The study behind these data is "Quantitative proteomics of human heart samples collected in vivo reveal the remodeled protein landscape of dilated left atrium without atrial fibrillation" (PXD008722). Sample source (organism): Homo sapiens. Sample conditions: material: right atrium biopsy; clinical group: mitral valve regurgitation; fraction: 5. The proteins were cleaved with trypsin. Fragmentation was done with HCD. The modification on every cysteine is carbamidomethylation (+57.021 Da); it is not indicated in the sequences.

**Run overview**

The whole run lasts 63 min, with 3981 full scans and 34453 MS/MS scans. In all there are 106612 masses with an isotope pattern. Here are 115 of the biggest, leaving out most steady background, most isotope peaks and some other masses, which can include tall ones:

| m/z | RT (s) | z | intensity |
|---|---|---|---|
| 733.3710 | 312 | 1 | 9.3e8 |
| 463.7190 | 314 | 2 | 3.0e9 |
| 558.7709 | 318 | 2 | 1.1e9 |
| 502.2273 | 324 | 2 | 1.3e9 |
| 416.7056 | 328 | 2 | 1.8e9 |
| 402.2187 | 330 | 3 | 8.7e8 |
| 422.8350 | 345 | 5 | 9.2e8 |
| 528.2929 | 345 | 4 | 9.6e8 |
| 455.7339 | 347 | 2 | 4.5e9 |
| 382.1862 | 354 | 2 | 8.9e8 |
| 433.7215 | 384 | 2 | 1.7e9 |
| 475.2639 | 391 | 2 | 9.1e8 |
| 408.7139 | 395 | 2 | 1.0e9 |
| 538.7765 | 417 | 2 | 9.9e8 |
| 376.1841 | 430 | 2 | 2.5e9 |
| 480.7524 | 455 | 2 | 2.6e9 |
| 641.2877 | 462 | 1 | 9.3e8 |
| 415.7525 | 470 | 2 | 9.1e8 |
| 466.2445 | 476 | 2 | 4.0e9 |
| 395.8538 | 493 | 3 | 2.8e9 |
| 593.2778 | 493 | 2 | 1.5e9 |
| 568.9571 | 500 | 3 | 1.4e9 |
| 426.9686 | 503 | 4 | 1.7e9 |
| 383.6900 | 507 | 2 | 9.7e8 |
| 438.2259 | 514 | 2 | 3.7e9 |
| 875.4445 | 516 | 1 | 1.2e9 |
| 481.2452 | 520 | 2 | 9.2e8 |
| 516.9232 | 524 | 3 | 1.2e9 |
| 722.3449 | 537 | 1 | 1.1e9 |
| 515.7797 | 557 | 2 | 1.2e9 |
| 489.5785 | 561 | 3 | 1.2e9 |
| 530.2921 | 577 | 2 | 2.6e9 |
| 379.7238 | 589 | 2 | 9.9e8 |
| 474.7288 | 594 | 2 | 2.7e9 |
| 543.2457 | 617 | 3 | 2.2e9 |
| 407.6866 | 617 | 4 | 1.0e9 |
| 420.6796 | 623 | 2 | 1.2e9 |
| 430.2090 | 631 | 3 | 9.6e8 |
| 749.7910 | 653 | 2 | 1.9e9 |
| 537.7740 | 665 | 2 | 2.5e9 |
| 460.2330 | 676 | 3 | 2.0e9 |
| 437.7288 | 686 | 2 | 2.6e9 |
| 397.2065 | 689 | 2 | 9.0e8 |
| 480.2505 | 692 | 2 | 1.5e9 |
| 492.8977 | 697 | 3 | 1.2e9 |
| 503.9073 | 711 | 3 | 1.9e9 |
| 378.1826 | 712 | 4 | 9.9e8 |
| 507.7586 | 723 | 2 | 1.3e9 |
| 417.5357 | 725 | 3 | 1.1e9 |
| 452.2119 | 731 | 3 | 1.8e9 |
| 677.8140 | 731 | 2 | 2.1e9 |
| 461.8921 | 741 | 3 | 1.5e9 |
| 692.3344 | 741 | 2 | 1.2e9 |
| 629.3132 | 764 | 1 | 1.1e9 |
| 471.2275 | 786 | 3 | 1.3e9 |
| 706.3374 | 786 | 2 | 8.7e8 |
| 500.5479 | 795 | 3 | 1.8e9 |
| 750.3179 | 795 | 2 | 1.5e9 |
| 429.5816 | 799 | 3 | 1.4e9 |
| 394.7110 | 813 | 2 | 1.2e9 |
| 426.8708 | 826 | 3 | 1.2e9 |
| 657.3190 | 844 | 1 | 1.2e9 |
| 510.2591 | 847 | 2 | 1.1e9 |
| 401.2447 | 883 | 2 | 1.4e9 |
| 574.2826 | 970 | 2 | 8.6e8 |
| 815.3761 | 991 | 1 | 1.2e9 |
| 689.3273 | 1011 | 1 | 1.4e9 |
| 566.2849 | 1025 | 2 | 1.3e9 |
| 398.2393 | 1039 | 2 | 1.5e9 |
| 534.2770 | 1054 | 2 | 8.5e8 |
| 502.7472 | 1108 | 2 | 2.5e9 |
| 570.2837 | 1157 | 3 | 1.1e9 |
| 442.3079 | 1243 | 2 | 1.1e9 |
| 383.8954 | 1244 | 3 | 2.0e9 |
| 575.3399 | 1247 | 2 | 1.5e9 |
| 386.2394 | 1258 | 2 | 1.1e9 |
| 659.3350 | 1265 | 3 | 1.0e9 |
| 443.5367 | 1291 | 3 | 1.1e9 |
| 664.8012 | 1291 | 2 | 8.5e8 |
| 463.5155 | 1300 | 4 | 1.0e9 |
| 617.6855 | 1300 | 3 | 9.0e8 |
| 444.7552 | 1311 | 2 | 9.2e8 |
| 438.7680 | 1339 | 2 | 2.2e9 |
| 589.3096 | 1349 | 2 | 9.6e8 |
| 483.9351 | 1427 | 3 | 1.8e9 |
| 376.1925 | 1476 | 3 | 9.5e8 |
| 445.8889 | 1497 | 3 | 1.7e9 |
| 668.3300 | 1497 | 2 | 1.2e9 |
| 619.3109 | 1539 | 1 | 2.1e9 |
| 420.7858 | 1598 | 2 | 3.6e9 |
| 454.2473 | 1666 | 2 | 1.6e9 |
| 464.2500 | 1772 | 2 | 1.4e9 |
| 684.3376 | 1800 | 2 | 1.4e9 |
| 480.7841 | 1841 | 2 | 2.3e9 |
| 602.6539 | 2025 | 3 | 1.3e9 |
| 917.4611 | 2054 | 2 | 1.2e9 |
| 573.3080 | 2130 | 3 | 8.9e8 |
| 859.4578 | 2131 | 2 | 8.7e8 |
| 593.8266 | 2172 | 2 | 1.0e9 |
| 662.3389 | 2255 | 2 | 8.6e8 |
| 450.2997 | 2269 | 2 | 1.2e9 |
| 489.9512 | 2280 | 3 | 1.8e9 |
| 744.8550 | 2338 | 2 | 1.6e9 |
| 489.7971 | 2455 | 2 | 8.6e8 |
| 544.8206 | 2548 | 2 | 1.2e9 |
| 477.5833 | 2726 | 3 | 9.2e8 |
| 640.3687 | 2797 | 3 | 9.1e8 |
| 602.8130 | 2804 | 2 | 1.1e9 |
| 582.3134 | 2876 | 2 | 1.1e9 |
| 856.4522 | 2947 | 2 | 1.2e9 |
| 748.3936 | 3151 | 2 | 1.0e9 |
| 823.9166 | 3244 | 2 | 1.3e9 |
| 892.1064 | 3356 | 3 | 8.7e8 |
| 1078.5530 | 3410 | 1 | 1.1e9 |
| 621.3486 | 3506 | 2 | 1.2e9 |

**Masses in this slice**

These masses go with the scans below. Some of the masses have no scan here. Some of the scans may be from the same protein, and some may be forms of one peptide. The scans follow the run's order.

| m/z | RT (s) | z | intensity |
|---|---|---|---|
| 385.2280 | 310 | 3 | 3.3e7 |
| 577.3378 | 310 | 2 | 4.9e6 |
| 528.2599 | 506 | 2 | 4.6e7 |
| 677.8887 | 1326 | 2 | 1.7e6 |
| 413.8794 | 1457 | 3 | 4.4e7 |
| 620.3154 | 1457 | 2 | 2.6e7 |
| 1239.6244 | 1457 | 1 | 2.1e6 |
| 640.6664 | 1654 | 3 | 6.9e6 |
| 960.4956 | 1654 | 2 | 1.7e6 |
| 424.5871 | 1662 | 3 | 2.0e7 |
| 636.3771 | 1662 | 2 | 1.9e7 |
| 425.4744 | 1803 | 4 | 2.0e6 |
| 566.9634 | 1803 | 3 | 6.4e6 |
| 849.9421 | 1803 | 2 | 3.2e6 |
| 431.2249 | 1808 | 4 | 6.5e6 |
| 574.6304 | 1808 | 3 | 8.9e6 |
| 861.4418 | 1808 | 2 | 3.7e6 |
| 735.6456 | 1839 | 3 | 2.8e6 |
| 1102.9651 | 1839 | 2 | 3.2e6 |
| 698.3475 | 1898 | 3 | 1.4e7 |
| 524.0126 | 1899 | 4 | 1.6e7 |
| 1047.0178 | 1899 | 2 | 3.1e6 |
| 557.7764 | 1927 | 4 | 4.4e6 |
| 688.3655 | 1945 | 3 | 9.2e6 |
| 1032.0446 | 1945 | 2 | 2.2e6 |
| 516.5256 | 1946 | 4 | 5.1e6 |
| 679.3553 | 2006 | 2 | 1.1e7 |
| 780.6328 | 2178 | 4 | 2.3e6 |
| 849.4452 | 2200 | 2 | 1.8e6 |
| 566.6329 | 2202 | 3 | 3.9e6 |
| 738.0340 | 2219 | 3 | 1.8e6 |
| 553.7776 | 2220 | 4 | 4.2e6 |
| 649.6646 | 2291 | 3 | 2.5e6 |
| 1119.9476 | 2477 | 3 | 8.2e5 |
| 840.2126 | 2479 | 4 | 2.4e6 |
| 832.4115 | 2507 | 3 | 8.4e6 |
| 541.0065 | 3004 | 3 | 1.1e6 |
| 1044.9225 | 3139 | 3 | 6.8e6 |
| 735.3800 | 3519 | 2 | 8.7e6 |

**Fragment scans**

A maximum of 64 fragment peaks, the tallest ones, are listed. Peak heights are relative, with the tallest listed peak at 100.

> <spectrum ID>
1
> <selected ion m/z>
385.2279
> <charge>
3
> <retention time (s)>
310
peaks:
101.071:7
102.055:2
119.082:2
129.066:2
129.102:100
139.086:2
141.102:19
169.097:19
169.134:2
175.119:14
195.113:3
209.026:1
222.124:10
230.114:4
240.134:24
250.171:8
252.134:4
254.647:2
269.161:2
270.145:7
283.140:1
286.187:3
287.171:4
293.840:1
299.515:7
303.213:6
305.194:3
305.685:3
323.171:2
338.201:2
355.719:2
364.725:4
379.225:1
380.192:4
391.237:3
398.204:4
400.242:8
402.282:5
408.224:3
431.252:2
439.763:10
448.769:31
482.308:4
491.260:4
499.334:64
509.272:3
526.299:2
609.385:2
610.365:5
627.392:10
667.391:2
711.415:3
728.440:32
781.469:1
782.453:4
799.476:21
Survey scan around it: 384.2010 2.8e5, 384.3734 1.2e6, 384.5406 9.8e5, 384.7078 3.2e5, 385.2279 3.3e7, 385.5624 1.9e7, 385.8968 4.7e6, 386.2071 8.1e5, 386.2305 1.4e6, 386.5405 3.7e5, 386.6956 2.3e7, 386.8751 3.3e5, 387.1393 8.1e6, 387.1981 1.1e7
Plausible peptides: {"EKPATQPVKR": "99%"}
From: Dystrophin (DMD, P11532)
Matched peaks:
- 101.071: Q immonium
- 102.055: a1
- 169.097: b3-H2O++
- 175.119: y1
- 230.114: int. TQ
- 240.134: b2-H2O
- 250.171: y4++
- 252.134: int. PAT-H2O
- 270.145: int. PAT
- 286.187: y2-NH3
- 299.515: y8+++
- 303.213: y2
- 305.685: y5-NH3++
- 355.719: y6-H2O++
- 364.725: y6++
- 379.225: parent-H2O+++
- 391.237: y7-H2O++
- 398.204: int. PATQ
- 400.242: y7++
- 402.282: y3
- 408.224: b4-H2O
- 439.763: y8-H2O++
- 448.769: y8++
- 482.308: y4-NH3
- 499.334: y4
- 509.272: b5-H2O
- 610.365: y5-NH3
- 627.392: y5
- 711.415: y6-NH3
- 728.440: y6
- 781.469: y7-H2O
- 782.453: y7-NH3
- 799.476: y7

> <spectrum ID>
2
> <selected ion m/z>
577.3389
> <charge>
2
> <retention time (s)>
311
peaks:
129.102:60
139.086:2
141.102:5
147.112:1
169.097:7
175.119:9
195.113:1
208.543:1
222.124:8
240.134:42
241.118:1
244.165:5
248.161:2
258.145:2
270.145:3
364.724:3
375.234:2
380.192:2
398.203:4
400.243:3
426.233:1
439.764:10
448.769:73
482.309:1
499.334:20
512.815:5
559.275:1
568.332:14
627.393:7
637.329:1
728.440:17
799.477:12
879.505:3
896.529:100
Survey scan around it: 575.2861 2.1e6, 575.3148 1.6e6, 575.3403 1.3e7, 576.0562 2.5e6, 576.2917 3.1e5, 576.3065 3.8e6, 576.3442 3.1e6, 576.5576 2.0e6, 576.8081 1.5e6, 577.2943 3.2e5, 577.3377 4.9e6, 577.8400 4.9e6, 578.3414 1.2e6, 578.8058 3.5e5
The same neutral mass as scan 1, in a different charge state and at about the same time. Recurring here: that scan's y1, y4, y5, y6, y6++, y7, y7++ and y8++.
Plausible peptides: {"EKPATQPVKR": "99%"}
From: Dystrophin (DMD, P11532)
Matched peaks:
- 141.102: int. PA-CO
- 169.097: int. PA
- 175.119: y1
- 240.134: b2-H2O
- 241.118: b2-NH3
- 258.145: b2
- 270.145: int. PAT
- 364.724: y6++
- 398.203: int. PATQ
- 400.243: y7++
- 426.233: b4
- 439.764: y8-H2O++
- 448.769: y8++
- 482.309: y4-NH3
- 499.334: y4
- 512.815: y9++
- 568.332: parent-H2O++
- 627.393: y5
- 637.329: b6-H2O
- 728.440: y6
- 799.477: y7
- 879.505: y8-NH3
- 896.529: y8

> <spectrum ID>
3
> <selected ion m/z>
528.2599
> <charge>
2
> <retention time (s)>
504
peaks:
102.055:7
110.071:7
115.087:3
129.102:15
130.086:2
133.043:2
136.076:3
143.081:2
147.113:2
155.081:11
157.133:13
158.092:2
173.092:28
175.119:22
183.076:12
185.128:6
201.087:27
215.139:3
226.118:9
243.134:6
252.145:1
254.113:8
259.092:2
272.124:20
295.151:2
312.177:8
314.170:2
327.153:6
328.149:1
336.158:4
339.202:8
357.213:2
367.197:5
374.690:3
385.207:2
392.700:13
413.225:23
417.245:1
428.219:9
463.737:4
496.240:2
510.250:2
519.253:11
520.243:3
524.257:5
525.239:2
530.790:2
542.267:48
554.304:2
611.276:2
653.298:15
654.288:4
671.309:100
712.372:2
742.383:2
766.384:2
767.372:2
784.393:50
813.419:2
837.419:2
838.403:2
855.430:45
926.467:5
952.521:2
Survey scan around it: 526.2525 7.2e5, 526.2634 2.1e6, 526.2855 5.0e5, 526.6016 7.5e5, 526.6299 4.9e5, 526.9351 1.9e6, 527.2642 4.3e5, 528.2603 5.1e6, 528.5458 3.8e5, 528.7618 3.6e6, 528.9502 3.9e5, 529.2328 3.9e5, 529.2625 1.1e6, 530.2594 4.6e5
Plausible peptides: {"EAALEETHR": "99%"}
From: Dystrophin (DMD, P11532)
Matched peaks:
- 102.055: a1
- 110.071: H immonium
- 115.087: int. AA-CO
- 143.081: int. AA
- 157.133: int. AL-CO
- 158.092: y1-NH3
- 173.092: a2
- 175.119: y1
- 183.076: b2-H2O
- 185.128: int. AL
- 201.087: b2
- 215.139: int. LE-CO
- 243.134: int. LE
- 254.113: b3-H2O
- 259.092: int. EE
- 272.124: b3
- 295.151: y2-NH3
- 312.177: y2
- 314.170: int. ALE
- 327.153: y5-H2O++
- 336.158: y5++
- 357.213: a4
- 367.197: b4-H2O
- 385.207: b4
- 392.700: y6++
- 413.225: y3
- 428.219: y7++
- 463.737: y8++
- 496.240: b5-H2O
- 519.253: parent-H2O++
- 524.257: y4-H2O
- 525.239: y4-NH3
- 542.267: y4
- 653.298: y5-H2O
- 654.288: y5-NH3
- 671.309: y5
- 766.384: y6-H2O
- 767.372: y6-NH3
- 784.393: y6
- 837.419: y7-H2O
- 838.403: y7-NH3
- 855.430: y7
- 926.467: y8

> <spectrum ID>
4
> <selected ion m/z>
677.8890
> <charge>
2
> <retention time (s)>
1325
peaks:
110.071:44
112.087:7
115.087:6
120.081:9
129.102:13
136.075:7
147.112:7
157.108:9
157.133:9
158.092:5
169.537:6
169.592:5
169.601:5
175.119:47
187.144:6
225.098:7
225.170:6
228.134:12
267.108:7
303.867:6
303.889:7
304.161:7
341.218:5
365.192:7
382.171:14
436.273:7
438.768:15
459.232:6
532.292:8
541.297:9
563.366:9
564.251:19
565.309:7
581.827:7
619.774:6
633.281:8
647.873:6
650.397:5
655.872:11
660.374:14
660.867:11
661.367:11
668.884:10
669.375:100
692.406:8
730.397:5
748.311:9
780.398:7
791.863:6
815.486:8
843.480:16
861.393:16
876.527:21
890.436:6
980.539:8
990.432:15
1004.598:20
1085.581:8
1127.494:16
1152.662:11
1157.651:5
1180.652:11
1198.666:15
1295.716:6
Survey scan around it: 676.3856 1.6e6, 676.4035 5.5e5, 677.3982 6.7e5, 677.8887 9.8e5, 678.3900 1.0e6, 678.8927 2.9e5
Plausible peptides: {"RLNFAQIHTVR": "99%"}
From: Dystrophin (DMD, P11532)
Matched peaks:
- 110.071: H immonium
- 112.087: R-NH3 immonium
- 120.081: F immonium
- 157.108: y1-H2O
- 158.092: y1-NH3
- 175.119: y1
- 228.134: int. LN
- 532.292: b9-H2O++
- 541.297: b9++
- 581.827: b10-H2O++
- 668.884: parent-H2O++
- 669.375: parent-NH3++
- 730.397: b6
- 815.486: a7
- 843.480: b7
- 980.539: b8
- 1085.581: y9
- 1152.662: a10
- 1180.652: b10
- 1198.666: y10

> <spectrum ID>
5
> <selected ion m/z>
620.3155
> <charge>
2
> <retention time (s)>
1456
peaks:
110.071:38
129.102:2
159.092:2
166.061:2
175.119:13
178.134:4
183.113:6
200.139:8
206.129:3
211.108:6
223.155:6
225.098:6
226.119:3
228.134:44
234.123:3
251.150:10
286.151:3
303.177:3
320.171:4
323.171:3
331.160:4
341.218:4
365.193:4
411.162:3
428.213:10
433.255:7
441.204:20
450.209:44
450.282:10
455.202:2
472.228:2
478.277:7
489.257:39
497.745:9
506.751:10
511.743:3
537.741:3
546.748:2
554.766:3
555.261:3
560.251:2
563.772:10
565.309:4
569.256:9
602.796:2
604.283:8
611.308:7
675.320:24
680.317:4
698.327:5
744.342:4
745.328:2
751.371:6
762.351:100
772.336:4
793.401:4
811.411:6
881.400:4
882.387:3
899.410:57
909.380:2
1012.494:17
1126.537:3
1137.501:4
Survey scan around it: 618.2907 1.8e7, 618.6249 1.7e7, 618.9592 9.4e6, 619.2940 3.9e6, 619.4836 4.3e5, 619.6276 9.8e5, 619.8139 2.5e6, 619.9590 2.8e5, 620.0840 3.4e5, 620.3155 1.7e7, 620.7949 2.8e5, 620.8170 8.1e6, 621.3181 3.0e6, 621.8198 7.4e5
Plausible peptides: {"LNLHSADWQR": "99%"}
From: Dystrophin (DMD, P11532)
Matched peaks:
- 110.071: H immonium
- 159.092: W immonium
- 175.119: y1
- 200.139: a2
- 211.108: b2-NH3
- 223.155: int. LH-CO
- 225.098: int. HS
- 228.134: b2
- 251.150: int. LH
- 286.151: y2-NH3
- 303.177: y2
- 341.218: b3
- 365.193: int. NLH
- 411.162: int. HSAD
- 441.204: y7-H2O++
- 450.209: y7++
- 450.282: a4
- 472.228: y3-NH3
- 478.277: b4
- 489.257: y3
- 497.745: y8-H2O++
- 506.751: y8++
- 554.766: y9-H2O++
- 555.261: y9-NH3++
- 563.772: y9++
- 565.309: b5
- 604.283: y4
- 611.308: parent-H2O++
- 675.320: y5
- 744.342: y6-H2O
- 745.328: y6-NH3
- 751.371: b7
- 762.351: y6
- 881.400: y7-H2O
- 882.387: y7-NH3
- 899.410: y7
- 1012.494: y8
- 1126.537: y9

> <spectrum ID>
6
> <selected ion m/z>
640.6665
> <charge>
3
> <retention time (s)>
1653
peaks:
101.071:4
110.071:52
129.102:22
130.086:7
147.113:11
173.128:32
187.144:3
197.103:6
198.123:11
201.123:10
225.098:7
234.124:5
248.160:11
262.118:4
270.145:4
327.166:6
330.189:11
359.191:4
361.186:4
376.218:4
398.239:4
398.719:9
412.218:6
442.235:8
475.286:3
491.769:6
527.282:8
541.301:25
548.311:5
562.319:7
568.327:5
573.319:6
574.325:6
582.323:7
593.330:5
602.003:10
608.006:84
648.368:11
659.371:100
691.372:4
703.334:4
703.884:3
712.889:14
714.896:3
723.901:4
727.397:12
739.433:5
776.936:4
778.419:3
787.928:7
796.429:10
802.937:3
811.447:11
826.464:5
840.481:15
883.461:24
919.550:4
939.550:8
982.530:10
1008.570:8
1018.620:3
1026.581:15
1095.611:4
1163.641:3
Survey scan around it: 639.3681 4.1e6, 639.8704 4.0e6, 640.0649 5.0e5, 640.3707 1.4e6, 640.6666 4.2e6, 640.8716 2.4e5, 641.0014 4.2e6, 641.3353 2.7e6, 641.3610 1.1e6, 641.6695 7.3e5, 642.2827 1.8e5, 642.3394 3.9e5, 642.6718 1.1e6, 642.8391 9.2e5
Plausible peptides: {"TVS(+79.97)KESLLVSHPSVQTK": "98%"}
From: Myopalladin (MYPN, Q86TC9)
Matched peaks:
- 101.071: Q immonium
- 110.071: H immonium
- 129.102: y1-H2O
- 130.086: y1-NH3
- 147.113: y1
- 173.128: a2
- 197.103: int. SH-CO
- 201.123: b2
- 225.098: int. SH
- 248.160: y2
- 270.145: b3-H3PO4
- 330.189: y6++
- 359.191: y3-NH3
- 376.218: y3
- 398.239: b4-H3PO4
- 398.719: y7++
- 412.218: int. PSVQ
- 442.235: y8++
- 475.286: y4
- 491.769: y9++
- 527.282: b5-H3PO4
- 548.311: y10++
- 562.319: y5
- 582.323: b11-H3PO4++
- 608.006: parent-H3PO4+++
- 648.368: y12++
- 659.371: y6
- 703.884: y13-H2O++
- 712.889: y13++
- 723.901: b14-H3PO4++
- 727.397: b7-H3PO4
- 776.936: y14++
- 778.419: y7-H2O
- 787.928: b15-H3PO4++
- 796.429: y7
- 811.447: y15-H3PO4++
- 840.481: b8-H3PO4
- 883.461: y8
- 939.550: b9-H3PO4
- 982.530: y9
- 1026.581: b10-H3PO4
- 1095.611: y10
- 1163.641: b11-H3PO4

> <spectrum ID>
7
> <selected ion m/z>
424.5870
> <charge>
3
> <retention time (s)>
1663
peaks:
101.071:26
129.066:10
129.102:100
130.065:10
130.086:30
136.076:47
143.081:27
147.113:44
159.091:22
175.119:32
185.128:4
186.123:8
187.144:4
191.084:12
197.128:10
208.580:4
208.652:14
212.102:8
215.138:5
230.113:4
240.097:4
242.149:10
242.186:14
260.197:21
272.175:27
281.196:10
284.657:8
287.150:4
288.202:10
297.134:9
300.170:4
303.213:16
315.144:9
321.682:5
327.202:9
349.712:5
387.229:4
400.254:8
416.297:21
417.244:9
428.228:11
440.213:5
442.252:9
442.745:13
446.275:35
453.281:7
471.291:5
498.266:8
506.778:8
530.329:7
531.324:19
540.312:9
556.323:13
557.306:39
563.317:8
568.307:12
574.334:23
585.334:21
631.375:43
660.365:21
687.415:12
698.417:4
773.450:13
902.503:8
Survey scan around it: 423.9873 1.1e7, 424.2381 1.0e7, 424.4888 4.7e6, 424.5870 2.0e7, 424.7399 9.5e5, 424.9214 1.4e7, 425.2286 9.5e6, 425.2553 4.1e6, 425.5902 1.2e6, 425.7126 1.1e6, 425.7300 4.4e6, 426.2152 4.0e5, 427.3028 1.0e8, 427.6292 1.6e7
Plausible peptides: {"LKQTNLQWIK": "99%"}
From: Dystrophin (DMD, P11532)
Matched peaks:
- 101.071: Q immonium
- 129.102: y1-H2O
- 130.086: y1-NH3
- 147.113: y1
- 159.091: W immonium
- 242.186: b2
- 260.197: y2
- 284.657: b5-NH3++
- 349.712: b6++
- 428.228: int. LQW
- 446.275: y3
- 453.281: b4-H2O
- 471.291: b4
- 498.266: b8-NH3++
- 506.778: b8++
- 556.323: y4-H2O
- 557.306: y4-NH3
- 563.317: b9++
- 568.307: b5-NH3
- 574.334: y4
- 585.334: b5
- 687.415: y5
- 698.417: b6
- 902.503: y7
Probable co-eluting peptide: GKLTYTQQLEDLKR (4+, m/z 423.99): y1 175.119, b2 186.123, y2 303.213, b4 400.254, y3 416.297, y4 531.324, y5 660.365, y6 773.450

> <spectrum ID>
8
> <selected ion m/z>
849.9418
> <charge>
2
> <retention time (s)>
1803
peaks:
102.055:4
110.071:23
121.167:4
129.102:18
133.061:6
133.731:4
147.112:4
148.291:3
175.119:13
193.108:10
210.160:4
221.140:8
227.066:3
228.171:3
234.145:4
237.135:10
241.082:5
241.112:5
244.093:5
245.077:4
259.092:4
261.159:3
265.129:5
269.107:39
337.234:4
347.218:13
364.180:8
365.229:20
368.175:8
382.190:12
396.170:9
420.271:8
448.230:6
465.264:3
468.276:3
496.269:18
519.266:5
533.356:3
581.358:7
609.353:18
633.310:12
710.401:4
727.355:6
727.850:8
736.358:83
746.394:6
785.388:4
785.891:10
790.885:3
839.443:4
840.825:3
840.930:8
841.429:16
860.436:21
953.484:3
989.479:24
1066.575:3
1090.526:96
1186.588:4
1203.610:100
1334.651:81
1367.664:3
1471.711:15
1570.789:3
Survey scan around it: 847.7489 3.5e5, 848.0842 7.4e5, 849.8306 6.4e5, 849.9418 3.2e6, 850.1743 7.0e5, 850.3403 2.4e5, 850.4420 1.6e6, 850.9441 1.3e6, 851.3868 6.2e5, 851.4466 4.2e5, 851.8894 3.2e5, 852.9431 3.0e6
Plausible peptides: {"KVHMITENINASWR": "99%"}
From: Dystrophin (DMD, P11532)
Matched peaks:
- 102.055: E immonium
- 110.071: H immonium
- 175.119: y1
- 210.160: b2-H2O
- 228.171: b2
- 237.135: int. VH
- 241.112: int. HM-CO
- 244.093: int. EN
- 269.107: int. HM
- 337.234: a3
- 347.218: b3-H2O
- 365.229: b3
- 368.175: int. VHM
- 382.190: int. HMI
- 448.230: y3
- 468.276: a4
- 496.269: b4
- 519.266: y4
- 581.358: a5
- 609.353: b5
- 633.310: y5
- 710.401: b6
- 727.355: y12-H2O++
- 727.850: y12-NH3++
- 736.358: y12++
- 746.394: y6
- 785.891: y13++
- 839.443: b7
- 840.930: parent-H2O++
- 841.429: parent-NH3++
- 860.436: y7
- 953.484: b8
- 989.479: y8
- 1066.575: b9
- 1090.526: y9
- 1186.588: y10-NH3
- 1203.610: y10
- 1334.651: y11
- 1471.711: y12
- 1570.789: y13

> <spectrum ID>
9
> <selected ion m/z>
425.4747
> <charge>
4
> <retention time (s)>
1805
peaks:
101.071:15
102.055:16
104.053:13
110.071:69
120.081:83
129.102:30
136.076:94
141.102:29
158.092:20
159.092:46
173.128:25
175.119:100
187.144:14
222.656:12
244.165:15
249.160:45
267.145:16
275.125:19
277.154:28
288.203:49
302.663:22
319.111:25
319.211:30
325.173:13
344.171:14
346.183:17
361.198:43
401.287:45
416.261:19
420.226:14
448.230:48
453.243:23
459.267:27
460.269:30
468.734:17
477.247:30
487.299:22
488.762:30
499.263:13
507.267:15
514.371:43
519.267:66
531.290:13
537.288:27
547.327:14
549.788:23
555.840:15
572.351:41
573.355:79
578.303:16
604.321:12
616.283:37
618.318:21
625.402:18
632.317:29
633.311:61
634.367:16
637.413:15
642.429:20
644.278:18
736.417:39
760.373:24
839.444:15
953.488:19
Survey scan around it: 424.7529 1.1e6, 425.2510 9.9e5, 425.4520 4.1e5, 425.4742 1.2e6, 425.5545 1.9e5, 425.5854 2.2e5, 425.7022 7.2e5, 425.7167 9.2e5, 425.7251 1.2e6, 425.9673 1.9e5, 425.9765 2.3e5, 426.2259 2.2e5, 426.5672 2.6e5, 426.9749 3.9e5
The same neutral mass as scan 8, in a different charge state and at about the same time. Recurring here: scan 8's b7, b8, y1, y3, y4 and y5.
Plausible peptides: {"KVHMITENINASWR": "99%"}
From: Dystrophin (DMD, P11532)
Matched peaks:
- 102.055: E immonium
- 104.053: M immonium
- 110.071: H immonium
- 158.092: y1-NH3
- 159.092: W immonium
- 175.119: y1
- 344.171: y2-NH3
- 361.198: y2
- 420.226: b7++
- 448.230: y3
- 468.734: b8-NH3++
- 477.247: b8++
- 519.267: y4
- 616.283: y5-NH3
- 633.311: y5
- 839.444: b7
- 953.488: b8

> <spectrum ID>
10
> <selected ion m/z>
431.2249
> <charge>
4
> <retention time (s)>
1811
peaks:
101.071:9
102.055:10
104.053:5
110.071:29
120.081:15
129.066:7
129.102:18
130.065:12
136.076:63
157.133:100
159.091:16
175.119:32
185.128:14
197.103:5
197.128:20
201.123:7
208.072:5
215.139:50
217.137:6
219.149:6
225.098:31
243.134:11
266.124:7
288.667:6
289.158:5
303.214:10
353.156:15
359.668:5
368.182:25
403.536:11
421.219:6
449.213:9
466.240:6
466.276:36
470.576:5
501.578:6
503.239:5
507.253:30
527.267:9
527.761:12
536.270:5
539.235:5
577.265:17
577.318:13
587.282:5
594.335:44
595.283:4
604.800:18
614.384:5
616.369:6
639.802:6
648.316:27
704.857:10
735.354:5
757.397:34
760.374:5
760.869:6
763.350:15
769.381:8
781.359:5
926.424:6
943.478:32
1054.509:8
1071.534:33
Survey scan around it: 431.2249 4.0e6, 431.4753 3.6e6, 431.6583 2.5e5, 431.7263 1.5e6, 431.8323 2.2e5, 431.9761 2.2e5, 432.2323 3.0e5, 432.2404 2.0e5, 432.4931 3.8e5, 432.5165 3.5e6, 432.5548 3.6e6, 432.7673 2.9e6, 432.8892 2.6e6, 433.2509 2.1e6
Plausible peptides: {"ALEISHQWYQYKR": "99%"}
From: Dystrophin (DMD, P11532)
Matched peaks:
- 101.071: Q immonium
- 102.055: E immonium
- 110.071: H immonium
- 136.076: Y immonium
- 157.133: a2
- 159.091: W immonium
- 175.119: y1
- 185.128: b2
- 197.103: int. SH-CO
- 201.123: int. IS
- 215.139: int. LE-CO
- 225.098: int. SH
- 243.134: int. LE
- 266.124: int. HQ
- 289.158: y4-NH3++
- 303.214: y2
- 353.156: int. SHQ
- 403.536: y8+++
- 466.240: int. ISHQ
- 466.276: y3
- 527.761: y7-NH3++
- 536.270: y7++
- 539.235: int. SHQW
- 594.335: y4
- 604.800: y8++
- 639.802: y9-NH3++
- 648.316: y9++
- 704.857: y10++
- 757.397: y5
- 760.374: y11-H2O++
- 760.869: y11-NH3++
- 769.381: y11++
- 943.478: y6
- 1054.509: y7-NH3
- 1071.534: y7

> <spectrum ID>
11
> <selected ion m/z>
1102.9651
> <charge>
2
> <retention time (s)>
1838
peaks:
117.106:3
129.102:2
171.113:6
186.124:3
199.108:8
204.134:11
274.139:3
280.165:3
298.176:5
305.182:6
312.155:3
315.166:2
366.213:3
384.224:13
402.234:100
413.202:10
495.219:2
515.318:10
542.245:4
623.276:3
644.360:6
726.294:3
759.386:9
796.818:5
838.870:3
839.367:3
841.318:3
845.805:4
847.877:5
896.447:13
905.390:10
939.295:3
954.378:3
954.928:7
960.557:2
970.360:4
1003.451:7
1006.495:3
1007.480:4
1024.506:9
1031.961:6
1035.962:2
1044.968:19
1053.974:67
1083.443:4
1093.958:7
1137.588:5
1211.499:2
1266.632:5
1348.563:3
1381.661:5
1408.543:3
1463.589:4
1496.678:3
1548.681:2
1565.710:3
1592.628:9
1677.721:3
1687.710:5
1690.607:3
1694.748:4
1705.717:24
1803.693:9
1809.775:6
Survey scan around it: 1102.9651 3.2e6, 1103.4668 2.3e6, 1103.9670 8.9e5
Plausible peptides: {"TPVDES(+79.97)DDEIQHDEIPTGK": "99%"}
From: Myopalladin (MYPN, Q86TC9)
Matched peaks:
- 129.102: y1-H2O
- 171.113: a2
- 186.124: y2-H2O
- 199.108: b2
- 204.134: y2
- 280.165: b3-H2O
- 298.176: b3
- 305.182: y3
- 312.155: int. PVD
- 384.224: y4-H2O
- 402.234: y4
- 413.202: b4
- 495.219: int. HDEI
- 515.318: y5
- 542.245: b5
- 644.360: y6
- 726.294: b7-H3PO4
- 759.386: y7
- 796.818: b14-H3PO4++
- 841.318: b8-H3PO4
- 845.805: b14++
- 847.877: y15-H3PO4++
- 896.447: y8
- 905.390: y16-H3PO4++
- 939.295: b8
- 954.378: y16++
- 954.928: y17-H3PO4++
- 970.360: b9-H3PO4
- 1003.451: y18-H3PO4++
- 1006.495: y9-H2O
- 1007.480: y9-NH3
- 1024.506: y9
- 1053.974: parent-H3PO4++
- 1083.443: b10-H3PO4
- 1093.958: parent-H2O++
- 1137.588: y10
- 1211.499: b11-H3PO4
- 1266.632: y11
- 1348.563: b12-H3PO4
- 1381.661: y12
- 1463.589: b13-H3PO4
- 1496.678: y13
- 1565.710: y14-H3PO4
- 1592.628: b14-H3PO4
- 1690.607: b14
- 1694.748: y15-H3PO4
- 1705.717: b15-H3PO4
- 1803.693: b15
- 1809.775: y16-H3PO4

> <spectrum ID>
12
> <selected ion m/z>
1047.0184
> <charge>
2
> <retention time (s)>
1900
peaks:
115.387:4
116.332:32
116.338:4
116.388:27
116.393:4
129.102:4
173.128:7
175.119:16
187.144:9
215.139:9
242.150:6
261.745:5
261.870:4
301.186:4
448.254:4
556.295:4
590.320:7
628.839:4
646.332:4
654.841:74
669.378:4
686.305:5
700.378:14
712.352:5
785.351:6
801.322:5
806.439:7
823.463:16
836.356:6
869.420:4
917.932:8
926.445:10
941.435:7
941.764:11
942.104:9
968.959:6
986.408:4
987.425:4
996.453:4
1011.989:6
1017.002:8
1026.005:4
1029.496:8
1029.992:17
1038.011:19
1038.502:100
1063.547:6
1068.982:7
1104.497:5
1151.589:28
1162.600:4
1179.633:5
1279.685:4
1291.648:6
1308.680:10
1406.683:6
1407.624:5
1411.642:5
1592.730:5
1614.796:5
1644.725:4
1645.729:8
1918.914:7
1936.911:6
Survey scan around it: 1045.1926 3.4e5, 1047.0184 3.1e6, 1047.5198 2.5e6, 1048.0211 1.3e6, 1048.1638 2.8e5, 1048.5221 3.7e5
Plausible peptides: {"IQNQWDEVQEHLQNRR": "99%"}
From: Dystrophin (DMD, P11532)
Matched peaks:
- 175.119: y1
- 242.150: b2
- 556.295: y4-NH3
- 590.320: y9++
- 646.332: y10-NH3++
- 654.841: y10++
- 669.378: y5-NH3
- 712.352: y11++
- 785.351: b6
- 806.439: y6-NH3
- 823.463: y6
- 869.420: y13++
- 917.932: y14-NH3++
- 926.445: y14++
- 1038.011: parent-H2O++
- 1038.502: parent-NH3++
- 1063.547: y8-NH3
- 1162.600: y9-NH3
- 1179.633: y9
- 1291.648: y10-NH3
- 1308.680: y10
- 1406.683: y11-NH3
- 1407.624: b11
- 1918.914: b15
Probable co-eluting peptide: TLTPGGHAEHDGQPYCHKPCYGILFGPK (3+, m/z 1046.50): b2 215.139, y3 301.186, y4 448.254, y10 1151.589, y11 1279.685

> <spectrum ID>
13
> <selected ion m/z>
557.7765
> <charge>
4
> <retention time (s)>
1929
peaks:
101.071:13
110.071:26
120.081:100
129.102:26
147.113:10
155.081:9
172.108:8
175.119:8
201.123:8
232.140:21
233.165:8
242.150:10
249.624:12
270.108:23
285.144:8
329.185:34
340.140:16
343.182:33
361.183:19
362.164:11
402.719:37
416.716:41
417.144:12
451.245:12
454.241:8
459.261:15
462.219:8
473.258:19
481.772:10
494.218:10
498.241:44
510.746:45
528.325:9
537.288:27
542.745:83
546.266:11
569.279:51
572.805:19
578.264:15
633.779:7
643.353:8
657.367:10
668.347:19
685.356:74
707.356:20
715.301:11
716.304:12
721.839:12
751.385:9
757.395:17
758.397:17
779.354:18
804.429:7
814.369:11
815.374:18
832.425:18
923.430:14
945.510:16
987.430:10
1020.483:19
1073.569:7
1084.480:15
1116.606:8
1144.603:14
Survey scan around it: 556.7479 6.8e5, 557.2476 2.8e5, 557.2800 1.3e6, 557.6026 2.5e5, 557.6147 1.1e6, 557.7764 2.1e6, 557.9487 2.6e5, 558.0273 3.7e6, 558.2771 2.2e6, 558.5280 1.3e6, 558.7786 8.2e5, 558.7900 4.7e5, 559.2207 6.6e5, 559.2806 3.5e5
Plausible peptides: {"FFRPHFLQAPGDM(+15.99)VAHEGR": "99%"}
From: Myopalladin (MYPN, Q86TC9)
Matched peaks:
- 101.071: Q immonium
- 110.071: H immonium
- 120.081: F immonium
- 155.081: int. PG
- 175.119: y1
- 232.140: y2
- 242.150: int. LQ
- 249.624: y4++
- 270.108: int. PGD
- 285.144: y5++
- 343.182: b5++
- 361.183: y3
- 362.164: y10+++
- 416.716: b6++
- 417.144: int. PGDM(+15.99)
- 451.245: b3
- 462.219: y9-CH4SO++
- 473.258: b7++
- 494.218: y9++
- 498.241: y4
- 510.746: y10-CH4SO++
- 537.288: b8++
- 542.745: y10++
- 546.266: y11-CH4SO++
- 569.279: y5
- 572.805: b9++
- 578.264: y11++
- 633.779: y12-NH3++
- 668.347: y6
- 685.356: b5
- 707.356: b12++
- 751.385: y7-CH4SO
- 804.429: a6
- 832.425: b6
- 923.430: y9-CH4SO
- 945.510: b7
- 987.430: y9
- 1020.483: y10-CH4SO
- 1073.569: b8
- 1084.480: y10
- 1116.606: a9
- 1144.603: b9

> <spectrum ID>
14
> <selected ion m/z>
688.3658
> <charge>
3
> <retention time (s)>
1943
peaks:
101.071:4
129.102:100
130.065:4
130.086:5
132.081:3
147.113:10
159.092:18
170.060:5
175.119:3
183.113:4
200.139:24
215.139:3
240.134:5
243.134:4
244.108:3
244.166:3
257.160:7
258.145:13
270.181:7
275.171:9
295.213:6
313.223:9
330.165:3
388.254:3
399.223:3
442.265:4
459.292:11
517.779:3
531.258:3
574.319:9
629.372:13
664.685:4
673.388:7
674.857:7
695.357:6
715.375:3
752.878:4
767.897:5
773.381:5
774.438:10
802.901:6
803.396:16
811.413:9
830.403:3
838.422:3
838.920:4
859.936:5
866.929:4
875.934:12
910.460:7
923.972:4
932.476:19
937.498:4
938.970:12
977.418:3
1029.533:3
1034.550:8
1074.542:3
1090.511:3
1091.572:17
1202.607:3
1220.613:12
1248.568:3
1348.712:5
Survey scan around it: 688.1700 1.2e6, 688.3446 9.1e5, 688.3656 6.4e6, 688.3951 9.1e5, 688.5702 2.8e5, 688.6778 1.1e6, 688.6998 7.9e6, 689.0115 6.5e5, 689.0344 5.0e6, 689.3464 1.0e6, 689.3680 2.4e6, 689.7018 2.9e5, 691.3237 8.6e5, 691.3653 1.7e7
Plausible peptides: {"AKLESWKEGPYTVDAIQK": "99%"}
From: Dystrophin (DMD, P11532)
Matched peaks:
- 101.071: Q immonium
- 129.102: y1-H2O
- 130.086: y1-NH3
- 147.113: y1
- 159.092: W immonium
- 183.113: b2-NH3
- 200.139: b2
- 215.139: int. LE-CO
- 243.134: int. LE
- 257.160: y2-H2O
- 258.145: y2-NH3
- 275.171: y2
- 295.213: b3-H2O
- 313.223: b3
- 330.165: int. LES
- 388.254: y3
- 399.223: int. VDAI
- 442.265: b4
- 459.292: y4
- 517.779: y9++
- 531.258: int. ESWK
- 574.319: y5
- 664.685: y17+++
- 673.388: y6
- 674.857: y12++
- 715.375: b6
- 767.897: y13++
- 774.438: y7
- 802.901: b14++
- 811.413: y14++
- 838.422: b15++
- 838.920: b15++ iso1
- 866.929: y15-H2O++
- 875.934: y15++
- 923.972: y16-NH3++
- 932.476: y16++
- 937.498: y8
- 1029.533: b9
- 1034.550: y9
- 1074.542: y10-NH3
- 1091.572: y10
- 1202.607: y11-H2O
- 1220.613: y11
- 1348.712: y12

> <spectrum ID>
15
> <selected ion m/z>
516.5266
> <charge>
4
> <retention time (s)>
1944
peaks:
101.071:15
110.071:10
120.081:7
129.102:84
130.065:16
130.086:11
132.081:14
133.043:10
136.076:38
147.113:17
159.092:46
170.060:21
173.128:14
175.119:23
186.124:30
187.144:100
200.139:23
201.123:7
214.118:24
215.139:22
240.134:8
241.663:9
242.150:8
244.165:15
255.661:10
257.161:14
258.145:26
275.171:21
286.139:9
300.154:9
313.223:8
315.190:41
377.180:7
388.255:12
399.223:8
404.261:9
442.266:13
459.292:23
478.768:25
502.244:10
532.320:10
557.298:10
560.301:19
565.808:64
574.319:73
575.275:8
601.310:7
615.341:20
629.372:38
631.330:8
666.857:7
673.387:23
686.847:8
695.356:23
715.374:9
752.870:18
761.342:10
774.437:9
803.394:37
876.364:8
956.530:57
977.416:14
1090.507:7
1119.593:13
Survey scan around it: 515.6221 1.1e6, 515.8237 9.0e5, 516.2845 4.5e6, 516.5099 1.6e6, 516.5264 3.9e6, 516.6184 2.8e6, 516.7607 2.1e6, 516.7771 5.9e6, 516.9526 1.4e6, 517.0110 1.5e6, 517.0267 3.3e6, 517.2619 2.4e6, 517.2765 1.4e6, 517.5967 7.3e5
Same neutral mass as scan 14, in a different charge state and at about the same time. Shared peaks include that scan's b6, y1, y2, y3, y4, y5, y6 and y7.
Plausible peptides: {"AKLESWKEGPYTVDAIQK": "99%"}
From: Dystrophin (DMD, P11532)
Matched peaks:
- 101.071: Q immonium
- 129.102: y1-H2O
- 130.086: y1-NH3
- 136.076: Y immonium
- 147.113: y1
- 159.092: W immonium
- 200.139: b2
- 257.161: y2-H2O
- 258.145: y2-NH3
- 275.171: y2
- 286.139: int. VDA
- 300.154: int. DAI
- 313.223: b3
- 388.255: y3
- 399.223: int. VDAI
- 442.266: b4
- 459.292: y4
- 557.298: y5-NH3
- 574.319: y5
- 673.387: y6
- 686.847: b12-H2O++
- 715.374: b6
- 774.437: y7

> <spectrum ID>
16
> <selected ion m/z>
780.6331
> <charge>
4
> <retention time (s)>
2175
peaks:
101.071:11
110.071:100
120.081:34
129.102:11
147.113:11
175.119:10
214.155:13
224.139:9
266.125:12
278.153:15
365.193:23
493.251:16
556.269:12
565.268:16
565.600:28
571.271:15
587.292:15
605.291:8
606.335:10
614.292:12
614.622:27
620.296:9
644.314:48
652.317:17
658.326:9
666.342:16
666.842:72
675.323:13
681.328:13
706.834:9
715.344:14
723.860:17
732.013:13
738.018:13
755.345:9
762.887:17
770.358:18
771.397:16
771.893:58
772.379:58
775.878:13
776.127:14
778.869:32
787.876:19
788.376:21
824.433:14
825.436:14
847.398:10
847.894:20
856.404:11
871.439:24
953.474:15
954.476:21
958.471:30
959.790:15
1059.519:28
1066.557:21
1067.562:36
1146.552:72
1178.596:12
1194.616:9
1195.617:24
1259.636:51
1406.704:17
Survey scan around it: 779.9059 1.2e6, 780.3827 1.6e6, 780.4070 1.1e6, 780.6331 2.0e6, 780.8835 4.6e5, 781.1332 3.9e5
Plausible peptides: {"QLHEAHRDFGPASQHFLSTSVQGPWER with an M+2 precursor": "90%"}
From: Dystrophin (DMD, P11532)
Matched peaks:
- 101.071: a1
- 110.071: H immonium
- 120.081: F immonium
- 175.119: y1
- 214.155: a2
- 224.139: b2-H2O
- 266.125: int. QH
- 565.268: y10-NH3++
- 571.271: b15+++
- 587.292: y4
- 620.296: b16+++
- 644.314: y5
- 755.345: y6-NH3
- 772.379: y6
- 775.878: parent-NH3++++
- 776.127: parent-NH3++++ iso1
- 778.869: b14-H2O++
- 787.876: b14++
- 788.376: b14++ iso1
- 847.398: b15-H2O++
- 847.894: b15-NH3++
- 856.404: b15++
- 871.439: y7
- 958.471: y8
- 1059.519: y9
- 1146.552: y10
- 1259.636: y11
- 1406.704: y12

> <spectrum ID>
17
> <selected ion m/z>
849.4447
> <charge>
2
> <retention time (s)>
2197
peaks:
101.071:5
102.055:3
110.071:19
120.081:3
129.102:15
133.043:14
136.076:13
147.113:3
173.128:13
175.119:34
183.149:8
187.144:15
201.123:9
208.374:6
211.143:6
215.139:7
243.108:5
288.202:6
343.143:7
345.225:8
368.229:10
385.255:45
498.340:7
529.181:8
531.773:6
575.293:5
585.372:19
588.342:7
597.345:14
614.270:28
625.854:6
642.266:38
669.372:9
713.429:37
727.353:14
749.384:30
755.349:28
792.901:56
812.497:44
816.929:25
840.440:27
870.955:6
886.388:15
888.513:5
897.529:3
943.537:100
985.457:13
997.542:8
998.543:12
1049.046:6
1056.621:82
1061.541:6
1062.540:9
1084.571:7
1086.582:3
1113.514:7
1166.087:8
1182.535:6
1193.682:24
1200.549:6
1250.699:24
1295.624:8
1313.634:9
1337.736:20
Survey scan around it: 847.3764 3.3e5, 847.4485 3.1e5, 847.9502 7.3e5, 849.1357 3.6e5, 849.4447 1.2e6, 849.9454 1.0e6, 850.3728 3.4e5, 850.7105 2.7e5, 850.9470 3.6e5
Plausible peptides: {"ISCSGHLMVQSLPIR": "99%"}
From: Myopalladin (MYPN, Q86TC9)
Matched peaks:
- 101.071: Q immonium
- 110.071: H immonium
- 133.043: C(cam) immonium
- 173.128: a2
- 175.119: y1
- 183.149: int. LP-CO
- 201.123: b2
- 211.143: int. LP
- 288.202: y2
- 343.143: b3-H2O
- 368.229: y3-NH3
- 385.255: y3
- 498.340: y4
- 585.372: y5
- 588.342: y10-H2O++
- 597.345: y10++
- 614.270: a6
- 625.854: y11++
- 642.266: b6
- 669.372: y12++
- 713.429: y6
- 727.353: a7
- 749.384: y13++
- 755.349: b7
- 792.901: y14++
- 812.497: y7
- 840.440: parent-H2O++
- 886.388: b8
- 943.537: y8
- 985.457: b9
- 1056.621: y9
- 1113.514: b10
- 1182.535: b11-H2O
- 1193.682: y10
- 1200.549: b11
- 1250.699: y11
- 1295.624: b12-H2O
- 1313.634: b12
- 1337.736: y12

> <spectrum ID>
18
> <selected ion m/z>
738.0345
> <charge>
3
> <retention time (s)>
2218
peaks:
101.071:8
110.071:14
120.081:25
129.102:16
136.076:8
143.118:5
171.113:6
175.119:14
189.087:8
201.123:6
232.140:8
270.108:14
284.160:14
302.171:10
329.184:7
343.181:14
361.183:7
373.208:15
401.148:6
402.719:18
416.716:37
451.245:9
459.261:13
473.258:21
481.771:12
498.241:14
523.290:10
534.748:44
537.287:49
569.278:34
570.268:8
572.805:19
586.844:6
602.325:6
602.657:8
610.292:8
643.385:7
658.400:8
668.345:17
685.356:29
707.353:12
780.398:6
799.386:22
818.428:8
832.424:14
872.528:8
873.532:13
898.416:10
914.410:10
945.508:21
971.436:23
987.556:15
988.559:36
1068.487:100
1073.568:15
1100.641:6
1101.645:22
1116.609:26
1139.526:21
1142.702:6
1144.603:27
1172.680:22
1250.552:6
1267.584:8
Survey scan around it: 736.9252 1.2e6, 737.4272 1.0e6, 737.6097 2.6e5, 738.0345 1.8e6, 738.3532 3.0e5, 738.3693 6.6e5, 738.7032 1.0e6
Relative to scan 13, this peptide measures about 16.00 Da lighter. The peaks in common include that scan's b9++, b12++, y1, y2, y3, y4, y5 and y6. Moved by the same mass, divided by the ion's charge: scan 13's y9 to 971.436, y10 to 1068.487, y10++ to 534.748, y11++ to 570.268.
Plausible peptides: {"FFRPHFLQAPGDMVAHEGR": "99%"}
From: Myopalladin (MYPN, Q86TC9)
Matched peaks:
- 101.071: Q immonium
- 110.071: H immonium
- 120.081: F immonium
- 143.118: int. VA-CO
- 171.113: int. VA
- 175.119: y1
- 232.140: y2
- 270.108: int. PGD
- 343.181: b5++
- 361.183: y3
- 401.148: int. PGDM
- 416.716: b6++
- 451.245: b3
- 473.258: b7++
- 498.241: y4
- 534.748: y10++
- 537.287: b8++
- 569.278: y5
- 570.268: y11++
- 572.805: b9++
- 668.345: y6
- 685.356: b5
- 707.353: b12++
- 799.386: y7
- 832.424: b6
- 914.410: y8
- 945.508: b7
- 971.436: y9
- 1068.487: y10
- 1073.568: b8
- 1116.609: a9
- 1139.526: y11
- 1144.603: b9
- 1250.552: y12-NH3
- 1267.584: y12
Probable co-eluting peptide: TSIAIDTIINQKR (2+, m/z 736.92): b2 189.087, b3 302.171, b4 373.208, y5 658.400, y7 872.528, y8 987.556, y9 1100.641

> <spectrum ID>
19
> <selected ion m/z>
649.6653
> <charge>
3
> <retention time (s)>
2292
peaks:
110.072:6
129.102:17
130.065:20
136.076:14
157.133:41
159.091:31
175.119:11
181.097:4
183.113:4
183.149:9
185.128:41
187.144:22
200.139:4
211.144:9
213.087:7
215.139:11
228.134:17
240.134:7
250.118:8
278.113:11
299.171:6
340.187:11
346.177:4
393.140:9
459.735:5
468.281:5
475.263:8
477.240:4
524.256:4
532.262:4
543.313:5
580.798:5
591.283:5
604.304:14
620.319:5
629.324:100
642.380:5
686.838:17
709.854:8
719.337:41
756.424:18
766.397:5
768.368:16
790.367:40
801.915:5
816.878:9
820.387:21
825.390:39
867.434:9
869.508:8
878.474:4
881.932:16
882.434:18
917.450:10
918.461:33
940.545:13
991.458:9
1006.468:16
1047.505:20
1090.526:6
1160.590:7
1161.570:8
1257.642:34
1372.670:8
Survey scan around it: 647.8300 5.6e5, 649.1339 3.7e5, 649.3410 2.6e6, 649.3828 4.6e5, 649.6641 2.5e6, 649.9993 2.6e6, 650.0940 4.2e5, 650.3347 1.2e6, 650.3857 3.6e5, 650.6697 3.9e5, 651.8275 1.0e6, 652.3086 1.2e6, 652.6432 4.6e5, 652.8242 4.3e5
Plausible peptides: {"LAINYDPLEKADETQAR": "99%"}
From: Myopalladin (MYPN, Q86TC9)
Matched peaks:
- 136.076: Y immonium
- 157.133: a2
- 175.119: y1
- 183.149: int. PL-CO
- 185.128: b2
- 200.139: int. KA
- 211.144: int. PL
- 213.087: int. DP
- 228.134: int. IN
- 250.118: int. NY-CO
- 278.113: int. NY
- 299.171: int. AIN
- 340.187: int. PLE
- 393.140: int. NYD
- 459.735: y8++
- 468.281: int. PLEK
- 475.263: y4
- 524.256: y9++
- 580.798: y10++
- 604.304: y5
- 620.319: y11-H2O++
- 629.324: y11++
- 686.838: y12++
- 719.337: y6
- 768.368: y13++
- 790.367: y7
- 816.878: y14-NH3++
- 825.390: y14++
- 881.932: y15++
- 882.434: y15++ iso1
- 917.450: y16++
- 918.461: y8
- 1047.505: y9
- 1160.590: y10
- 1257.642: y11
- 1372.670: y12

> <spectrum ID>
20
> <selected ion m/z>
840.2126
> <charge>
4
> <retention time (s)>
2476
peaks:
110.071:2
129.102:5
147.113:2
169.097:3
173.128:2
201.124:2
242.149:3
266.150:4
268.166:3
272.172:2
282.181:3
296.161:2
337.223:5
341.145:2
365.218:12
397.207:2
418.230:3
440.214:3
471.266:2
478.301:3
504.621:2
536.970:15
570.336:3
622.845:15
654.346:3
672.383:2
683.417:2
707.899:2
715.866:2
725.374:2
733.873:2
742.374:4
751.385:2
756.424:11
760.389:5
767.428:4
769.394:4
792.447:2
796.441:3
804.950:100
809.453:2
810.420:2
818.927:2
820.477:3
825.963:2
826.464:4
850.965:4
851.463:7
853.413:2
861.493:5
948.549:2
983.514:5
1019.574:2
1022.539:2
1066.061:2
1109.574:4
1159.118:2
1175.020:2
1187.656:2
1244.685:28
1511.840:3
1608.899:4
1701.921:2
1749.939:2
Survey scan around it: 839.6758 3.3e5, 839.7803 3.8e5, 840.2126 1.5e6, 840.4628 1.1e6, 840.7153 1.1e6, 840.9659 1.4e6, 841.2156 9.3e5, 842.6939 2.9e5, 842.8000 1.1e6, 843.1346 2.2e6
Plausible peptides: {"IQKPNEVSSPPTTSAVIPPAVPQAQHLVAQPR": "99%"}
From: Myopalladin (MYPN, Q86TC9)
Matched peaks:
- 110.071: H immonium
- 169.097: int. PA
- 242.149: b2
- 266.150: int. PPA
- 268.166: int. PAV
- 272.172: y2
- 296.161: int. PPT
- 341.145: int. PNE
- 365.218: int. PPAV
- 397.207: int. PPTT
- 440.214: int. PNEV
- 471.266: y4
- 504.621: y14+++
- 536.970: y15+++
- 570.336: y5
- 622.845: y11++
- 672.383: y12++
- 683.417: y6
- 707.899: y13++
- 733.873: b14++
- 756.424: y14++
- 760.389: b15-H2O++
- 769.394: b15++
- 792.447: y23+++
- 796.441: y15-NH3++
- 804.950: y15++
- 809.453: b7
- 810.420: b16-NH3++
- 818.927: b16++
- 820.477: y7
- 861.493: y16++
- 983.514: b9
- 1019.574: y9
- 1244.685: y11
- 1511.840: y14
- 1608.899: y15
- 1749.939: b17

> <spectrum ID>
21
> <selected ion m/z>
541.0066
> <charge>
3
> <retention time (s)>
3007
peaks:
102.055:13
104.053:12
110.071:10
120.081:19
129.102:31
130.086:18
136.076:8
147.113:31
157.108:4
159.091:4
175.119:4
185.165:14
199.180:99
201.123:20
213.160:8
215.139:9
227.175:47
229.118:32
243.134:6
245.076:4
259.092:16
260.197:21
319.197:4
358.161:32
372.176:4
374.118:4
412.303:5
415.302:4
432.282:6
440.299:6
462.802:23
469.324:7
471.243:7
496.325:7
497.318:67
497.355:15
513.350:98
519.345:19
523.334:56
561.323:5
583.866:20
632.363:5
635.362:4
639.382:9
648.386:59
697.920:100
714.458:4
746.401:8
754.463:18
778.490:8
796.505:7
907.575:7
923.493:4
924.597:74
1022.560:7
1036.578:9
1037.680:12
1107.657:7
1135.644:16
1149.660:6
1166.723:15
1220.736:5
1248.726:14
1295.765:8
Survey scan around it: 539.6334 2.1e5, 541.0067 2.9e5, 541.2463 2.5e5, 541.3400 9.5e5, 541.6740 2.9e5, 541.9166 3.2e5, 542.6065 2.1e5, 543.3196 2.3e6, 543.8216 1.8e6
Plausible peptides: {"LLVEELPLRQGILK": "99%"}
From: Dystrophin (DMD, P11532)
Matched peaks:
- 102.055: E immonium
- 129.102: y1-H2O
- 130.086: y1-NH3
- 147.113: y1
- 185.165: int. LV-CO
- 199.180: a2
- 201.123: int. VE-CO
- 213.160: int. LV
- 215.139: int. EL-CO
- 227.175: b2
- 229.118: int. VE
- 243.134: int. EL
- 259.092: int. EE
- 260.197: y2
- 358.161: int. VEE
- 372.176: int. EEL
- 462.802: y8++
- 471.243: int. LVEE
- 519.345: y9++
- 583.866: y10++
- 639.382: y11-H2O++
- 648.386: y11++
- 697.920: y12++
- 714.458: y6
- 754.463: y13++
- 907.575: y8-NH3
- 924.597: y8
- 1037.680: y9
- 1166.723: y10
- 1220.736: a11
- 1248.726: b11
- 1295.765: y11

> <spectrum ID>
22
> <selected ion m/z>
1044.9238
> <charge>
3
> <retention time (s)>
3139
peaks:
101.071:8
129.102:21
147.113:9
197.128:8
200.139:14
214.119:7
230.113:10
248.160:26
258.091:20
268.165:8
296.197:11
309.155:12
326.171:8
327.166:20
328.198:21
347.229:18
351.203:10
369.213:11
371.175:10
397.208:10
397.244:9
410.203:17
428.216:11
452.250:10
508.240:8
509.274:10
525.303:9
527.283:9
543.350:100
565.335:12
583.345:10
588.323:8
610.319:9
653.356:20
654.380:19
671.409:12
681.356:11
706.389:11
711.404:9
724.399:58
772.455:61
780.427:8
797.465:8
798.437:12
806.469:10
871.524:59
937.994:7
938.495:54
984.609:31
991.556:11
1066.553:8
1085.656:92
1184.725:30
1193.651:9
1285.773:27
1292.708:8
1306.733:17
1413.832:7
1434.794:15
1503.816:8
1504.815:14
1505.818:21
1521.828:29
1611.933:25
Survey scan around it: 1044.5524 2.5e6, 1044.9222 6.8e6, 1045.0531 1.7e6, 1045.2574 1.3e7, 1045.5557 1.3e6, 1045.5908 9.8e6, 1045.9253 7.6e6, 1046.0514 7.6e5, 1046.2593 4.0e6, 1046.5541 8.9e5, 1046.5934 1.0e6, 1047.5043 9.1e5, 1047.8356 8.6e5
Plausible peptides: {"AKQPDLAPGLTTIGASPTQTVTLVTQPVVTK": "99%"}
From: Dystrophin (DMD, P11532)
Matched peaks:
- 101.071: Q immonium
- 129.102: y1-H2O
- 147.113: y1
- 197.128: int. PV
- 200.139: b2
- 230.113: int. TQ
- 248.160: y2
- 268.165: int. PGL
- 296.197: int. PVV
- 309.155: int. PTQ-H2O
- 326.171: int. PDL
- 327.166: int. PTQ
- 328.198: b3
- 347.229: y3
- 369.213: int. PGLT
- 397.208: int. PDLA
- 397.244: int. PVVT
- 428.216: int. PTQT
- 527.283: int. PTQTV
- 543.350: y5
- 583.345: int. PGLTTI
- 588.323: b12-H2O++
- 653.356: b6
- 654.380: y6-NH3
- 671.409: y6
- 706.389: b7-H2O
- 724.399: b7
- 772.455: y7
- 797.465: y15-H2O++
- 806.469: y15++
- 871.524: y8
- 984.609: y9
- 991.556: b10
- 1085.656: y10
- 1184.725: y11
- 1193.651: b12
- 1285.773: y12
- 1306.733: b13
- 1413.832: y13
- 1434.794: b15
- 1503.816: b16-H2O
- 1504.815: b16-H2O iso1
- 1505.818: b16-H2O iso2
- 1521.828: b16
- 1611.933: y15

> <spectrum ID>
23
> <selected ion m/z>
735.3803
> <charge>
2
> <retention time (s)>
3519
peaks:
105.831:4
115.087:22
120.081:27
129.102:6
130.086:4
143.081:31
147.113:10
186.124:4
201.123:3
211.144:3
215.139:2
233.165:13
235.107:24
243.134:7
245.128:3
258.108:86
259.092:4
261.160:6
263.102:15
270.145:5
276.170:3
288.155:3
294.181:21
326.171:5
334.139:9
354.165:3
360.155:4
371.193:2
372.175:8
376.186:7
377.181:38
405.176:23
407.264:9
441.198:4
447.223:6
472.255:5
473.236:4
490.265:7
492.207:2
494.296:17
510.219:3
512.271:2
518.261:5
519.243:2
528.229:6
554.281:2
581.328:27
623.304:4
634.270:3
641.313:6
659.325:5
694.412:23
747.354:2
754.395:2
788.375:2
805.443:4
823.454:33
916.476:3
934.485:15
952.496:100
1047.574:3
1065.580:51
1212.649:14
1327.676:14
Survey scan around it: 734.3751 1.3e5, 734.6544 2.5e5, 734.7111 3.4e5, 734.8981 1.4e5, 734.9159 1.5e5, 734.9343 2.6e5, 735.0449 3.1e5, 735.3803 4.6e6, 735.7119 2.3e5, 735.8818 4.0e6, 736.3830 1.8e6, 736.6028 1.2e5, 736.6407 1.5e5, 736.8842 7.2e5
Plausible peptides: {"AADFIEELSSLFK": "99%"}
From: Myopalladin (MYPN, Q86TC9)
Matched peaks:
- 115.087: a2
- 120.081: F immonium
- 129.102: y1-H2O
- 130.086: y1-NH3
- 143.081: b2
- 147.113: y1
- 201.123: int. LS
- 215.139: int. IE-CO
- 233.165: int. FI-CO
- 235.107: int. DF-CO
- 243.134: int. IE
- 258.108: b3
- 259.092: int. EE
- 261.160: int. FI
- 263.102: int. DF
- 270.145: int. LSS-H2O
- 276.170: y2-H2O
- 288.155: int. LSS
- 294.181: y2
- 334.139: int. ADF
- 354.165: int. IEE-H2O
- 372.175: int. IEE
- 376.186: int. DFI
- 377.181: a4
- 405.176: b4
- 407.264: y3
- 447.223: int. ADFI
- 490.265: a5
- 494.296: y4
- 518.261: b5
- 519.243: int. FIEE
- 581.328: y5
- 694.412: y6
- 805.443: y7-H2O
- 823.454: y7
- 934.485: y8-H2O
- 952.496: y8
- 1047.574: y9-H2O
- 1065.580: y9
- 1212.649: y10
- 1327.676: y11

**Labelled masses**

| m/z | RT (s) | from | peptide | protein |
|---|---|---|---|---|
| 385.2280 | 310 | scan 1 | EKPATQPVKR | DMD |
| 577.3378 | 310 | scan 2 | EKPATQPVKR | DMD |
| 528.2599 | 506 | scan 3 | EAALEETHR | DMD |
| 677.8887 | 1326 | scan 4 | RLNFAQIHTVR | DMD |
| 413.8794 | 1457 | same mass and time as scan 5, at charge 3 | LNLHSADWQR | DMD |
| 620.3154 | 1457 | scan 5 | LNLHSADWQR | DMD |
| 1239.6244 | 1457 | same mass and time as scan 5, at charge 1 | LNLHSADWQR | DMD |
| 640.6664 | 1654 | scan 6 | TVS(+79.97)KESLLVSHPSVQTK | MYPN |
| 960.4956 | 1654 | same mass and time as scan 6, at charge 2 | TVS(+79.97)KESLLVSHPSVQTK | MYPN |
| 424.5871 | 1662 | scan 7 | LKQTNLQWIK | DMD |
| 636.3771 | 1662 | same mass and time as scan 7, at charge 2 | LKQTNLQWIK | DMD |
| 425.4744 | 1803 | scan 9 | KVHMITENINASWR | DMD |
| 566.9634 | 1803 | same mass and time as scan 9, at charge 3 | KVHMITENINASWR | DMD |
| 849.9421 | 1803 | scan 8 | KVHMITENINASWR | DMD |
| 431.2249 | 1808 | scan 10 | ALEISHQWYQYKR | DMD |
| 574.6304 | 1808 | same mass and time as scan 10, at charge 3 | ALEISHQWYQYKR | DMD |
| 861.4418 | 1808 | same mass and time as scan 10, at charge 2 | ALEISHQWYQYKR | DMD |
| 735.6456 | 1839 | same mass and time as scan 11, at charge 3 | TPVDES(+79.97)DDEIQHDEIPTGK | MYPN |
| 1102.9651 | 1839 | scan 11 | TPVDES(+79.97)DDEIQHDEIPTGK | MYPN |
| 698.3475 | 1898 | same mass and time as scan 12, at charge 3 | IQNQWDEVQEHLQNRR | DMD |
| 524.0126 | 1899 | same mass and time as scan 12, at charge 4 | IQNQWDEVQEHLQNRR | DMD |
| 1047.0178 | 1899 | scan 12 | IQNQWDEVQEHLQNRR | DMD |
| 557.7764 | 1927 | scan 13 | FFRPHFLQAPGDM(+15.99)VAHEGR | MYPN |
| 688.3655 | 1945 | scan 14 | AKLESWKEGPYTVDAIQK | DMD |
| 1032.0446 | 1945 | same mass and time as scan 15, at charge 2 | AKLESWKEGPYTVDAIQK | DMD |
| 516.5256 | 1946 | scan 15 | AKLESWKEGPYTVDAIQK | DMD |
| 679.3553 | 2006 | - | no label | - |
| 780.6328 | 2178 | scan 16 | QLHEAHRDFGPASQHFLSTSVQGPWER with an M+2 precursor | DMD |
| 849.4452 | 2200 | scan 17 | ISCSGHLMVQSLPIR | MYPN |
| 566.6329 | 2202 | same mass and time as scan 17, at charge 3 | ISCSGHLMVQSLPIR | MYPN |
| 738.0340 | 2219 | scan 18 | FFRPHFLQAPGDMVAHEGR | MYPN |
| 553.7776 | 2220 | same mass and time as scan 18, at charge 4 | FFRPHFLQAPGDMVAHEGR | MYPN |
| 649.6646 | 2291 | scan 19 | LAINYDPLEKADETQAR | MYPN |
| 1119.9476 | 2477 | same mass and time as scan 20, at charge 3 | IQKPNEVSSPPTTSAVIPPAVPQAQHLVAQPR | MYPN |
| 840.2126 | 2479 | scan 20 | IQKPNEVSSPPTTSAVIPPAVPQAQHLVAQPR | MYPN |
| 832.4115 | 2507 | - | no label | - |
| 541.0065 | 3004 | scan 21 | LLVEELPLRQGILK | DMD |
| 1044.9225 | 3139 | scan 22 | AKQPDLAPGLTTIGASPTQTVTLVTQPVVTK | DMD |
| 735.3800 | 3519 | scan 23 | AADFIEELSSLFK | MYPN |

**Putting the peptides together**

- Scans 1, 2, 3, 4, 5, 7, 8, 9, 10, 12, 14, 15, 16, 21 and 22: 12 peptides of Dystrophin (DMD, P11532). These scans cover residues 1872-1884, 1968-1978, 2255-2268, 2295-2304, 2392-2401, 2422-2452, 2557-2572, 2601-2618, 2658-2671, 2681-2689, 2918-2927 and 3037-3063 of its 3685 residues.
- Scans 6, 11, 13, 17, 18, 19, 20 and 23: 7 peptides of Myopalladin (MYPN, Q86TC9). These scans cover residues 81-97, 154-166, 378-409, 757-773, 923-941, 1028-1042 and 1070-1088 of its 1320 residues.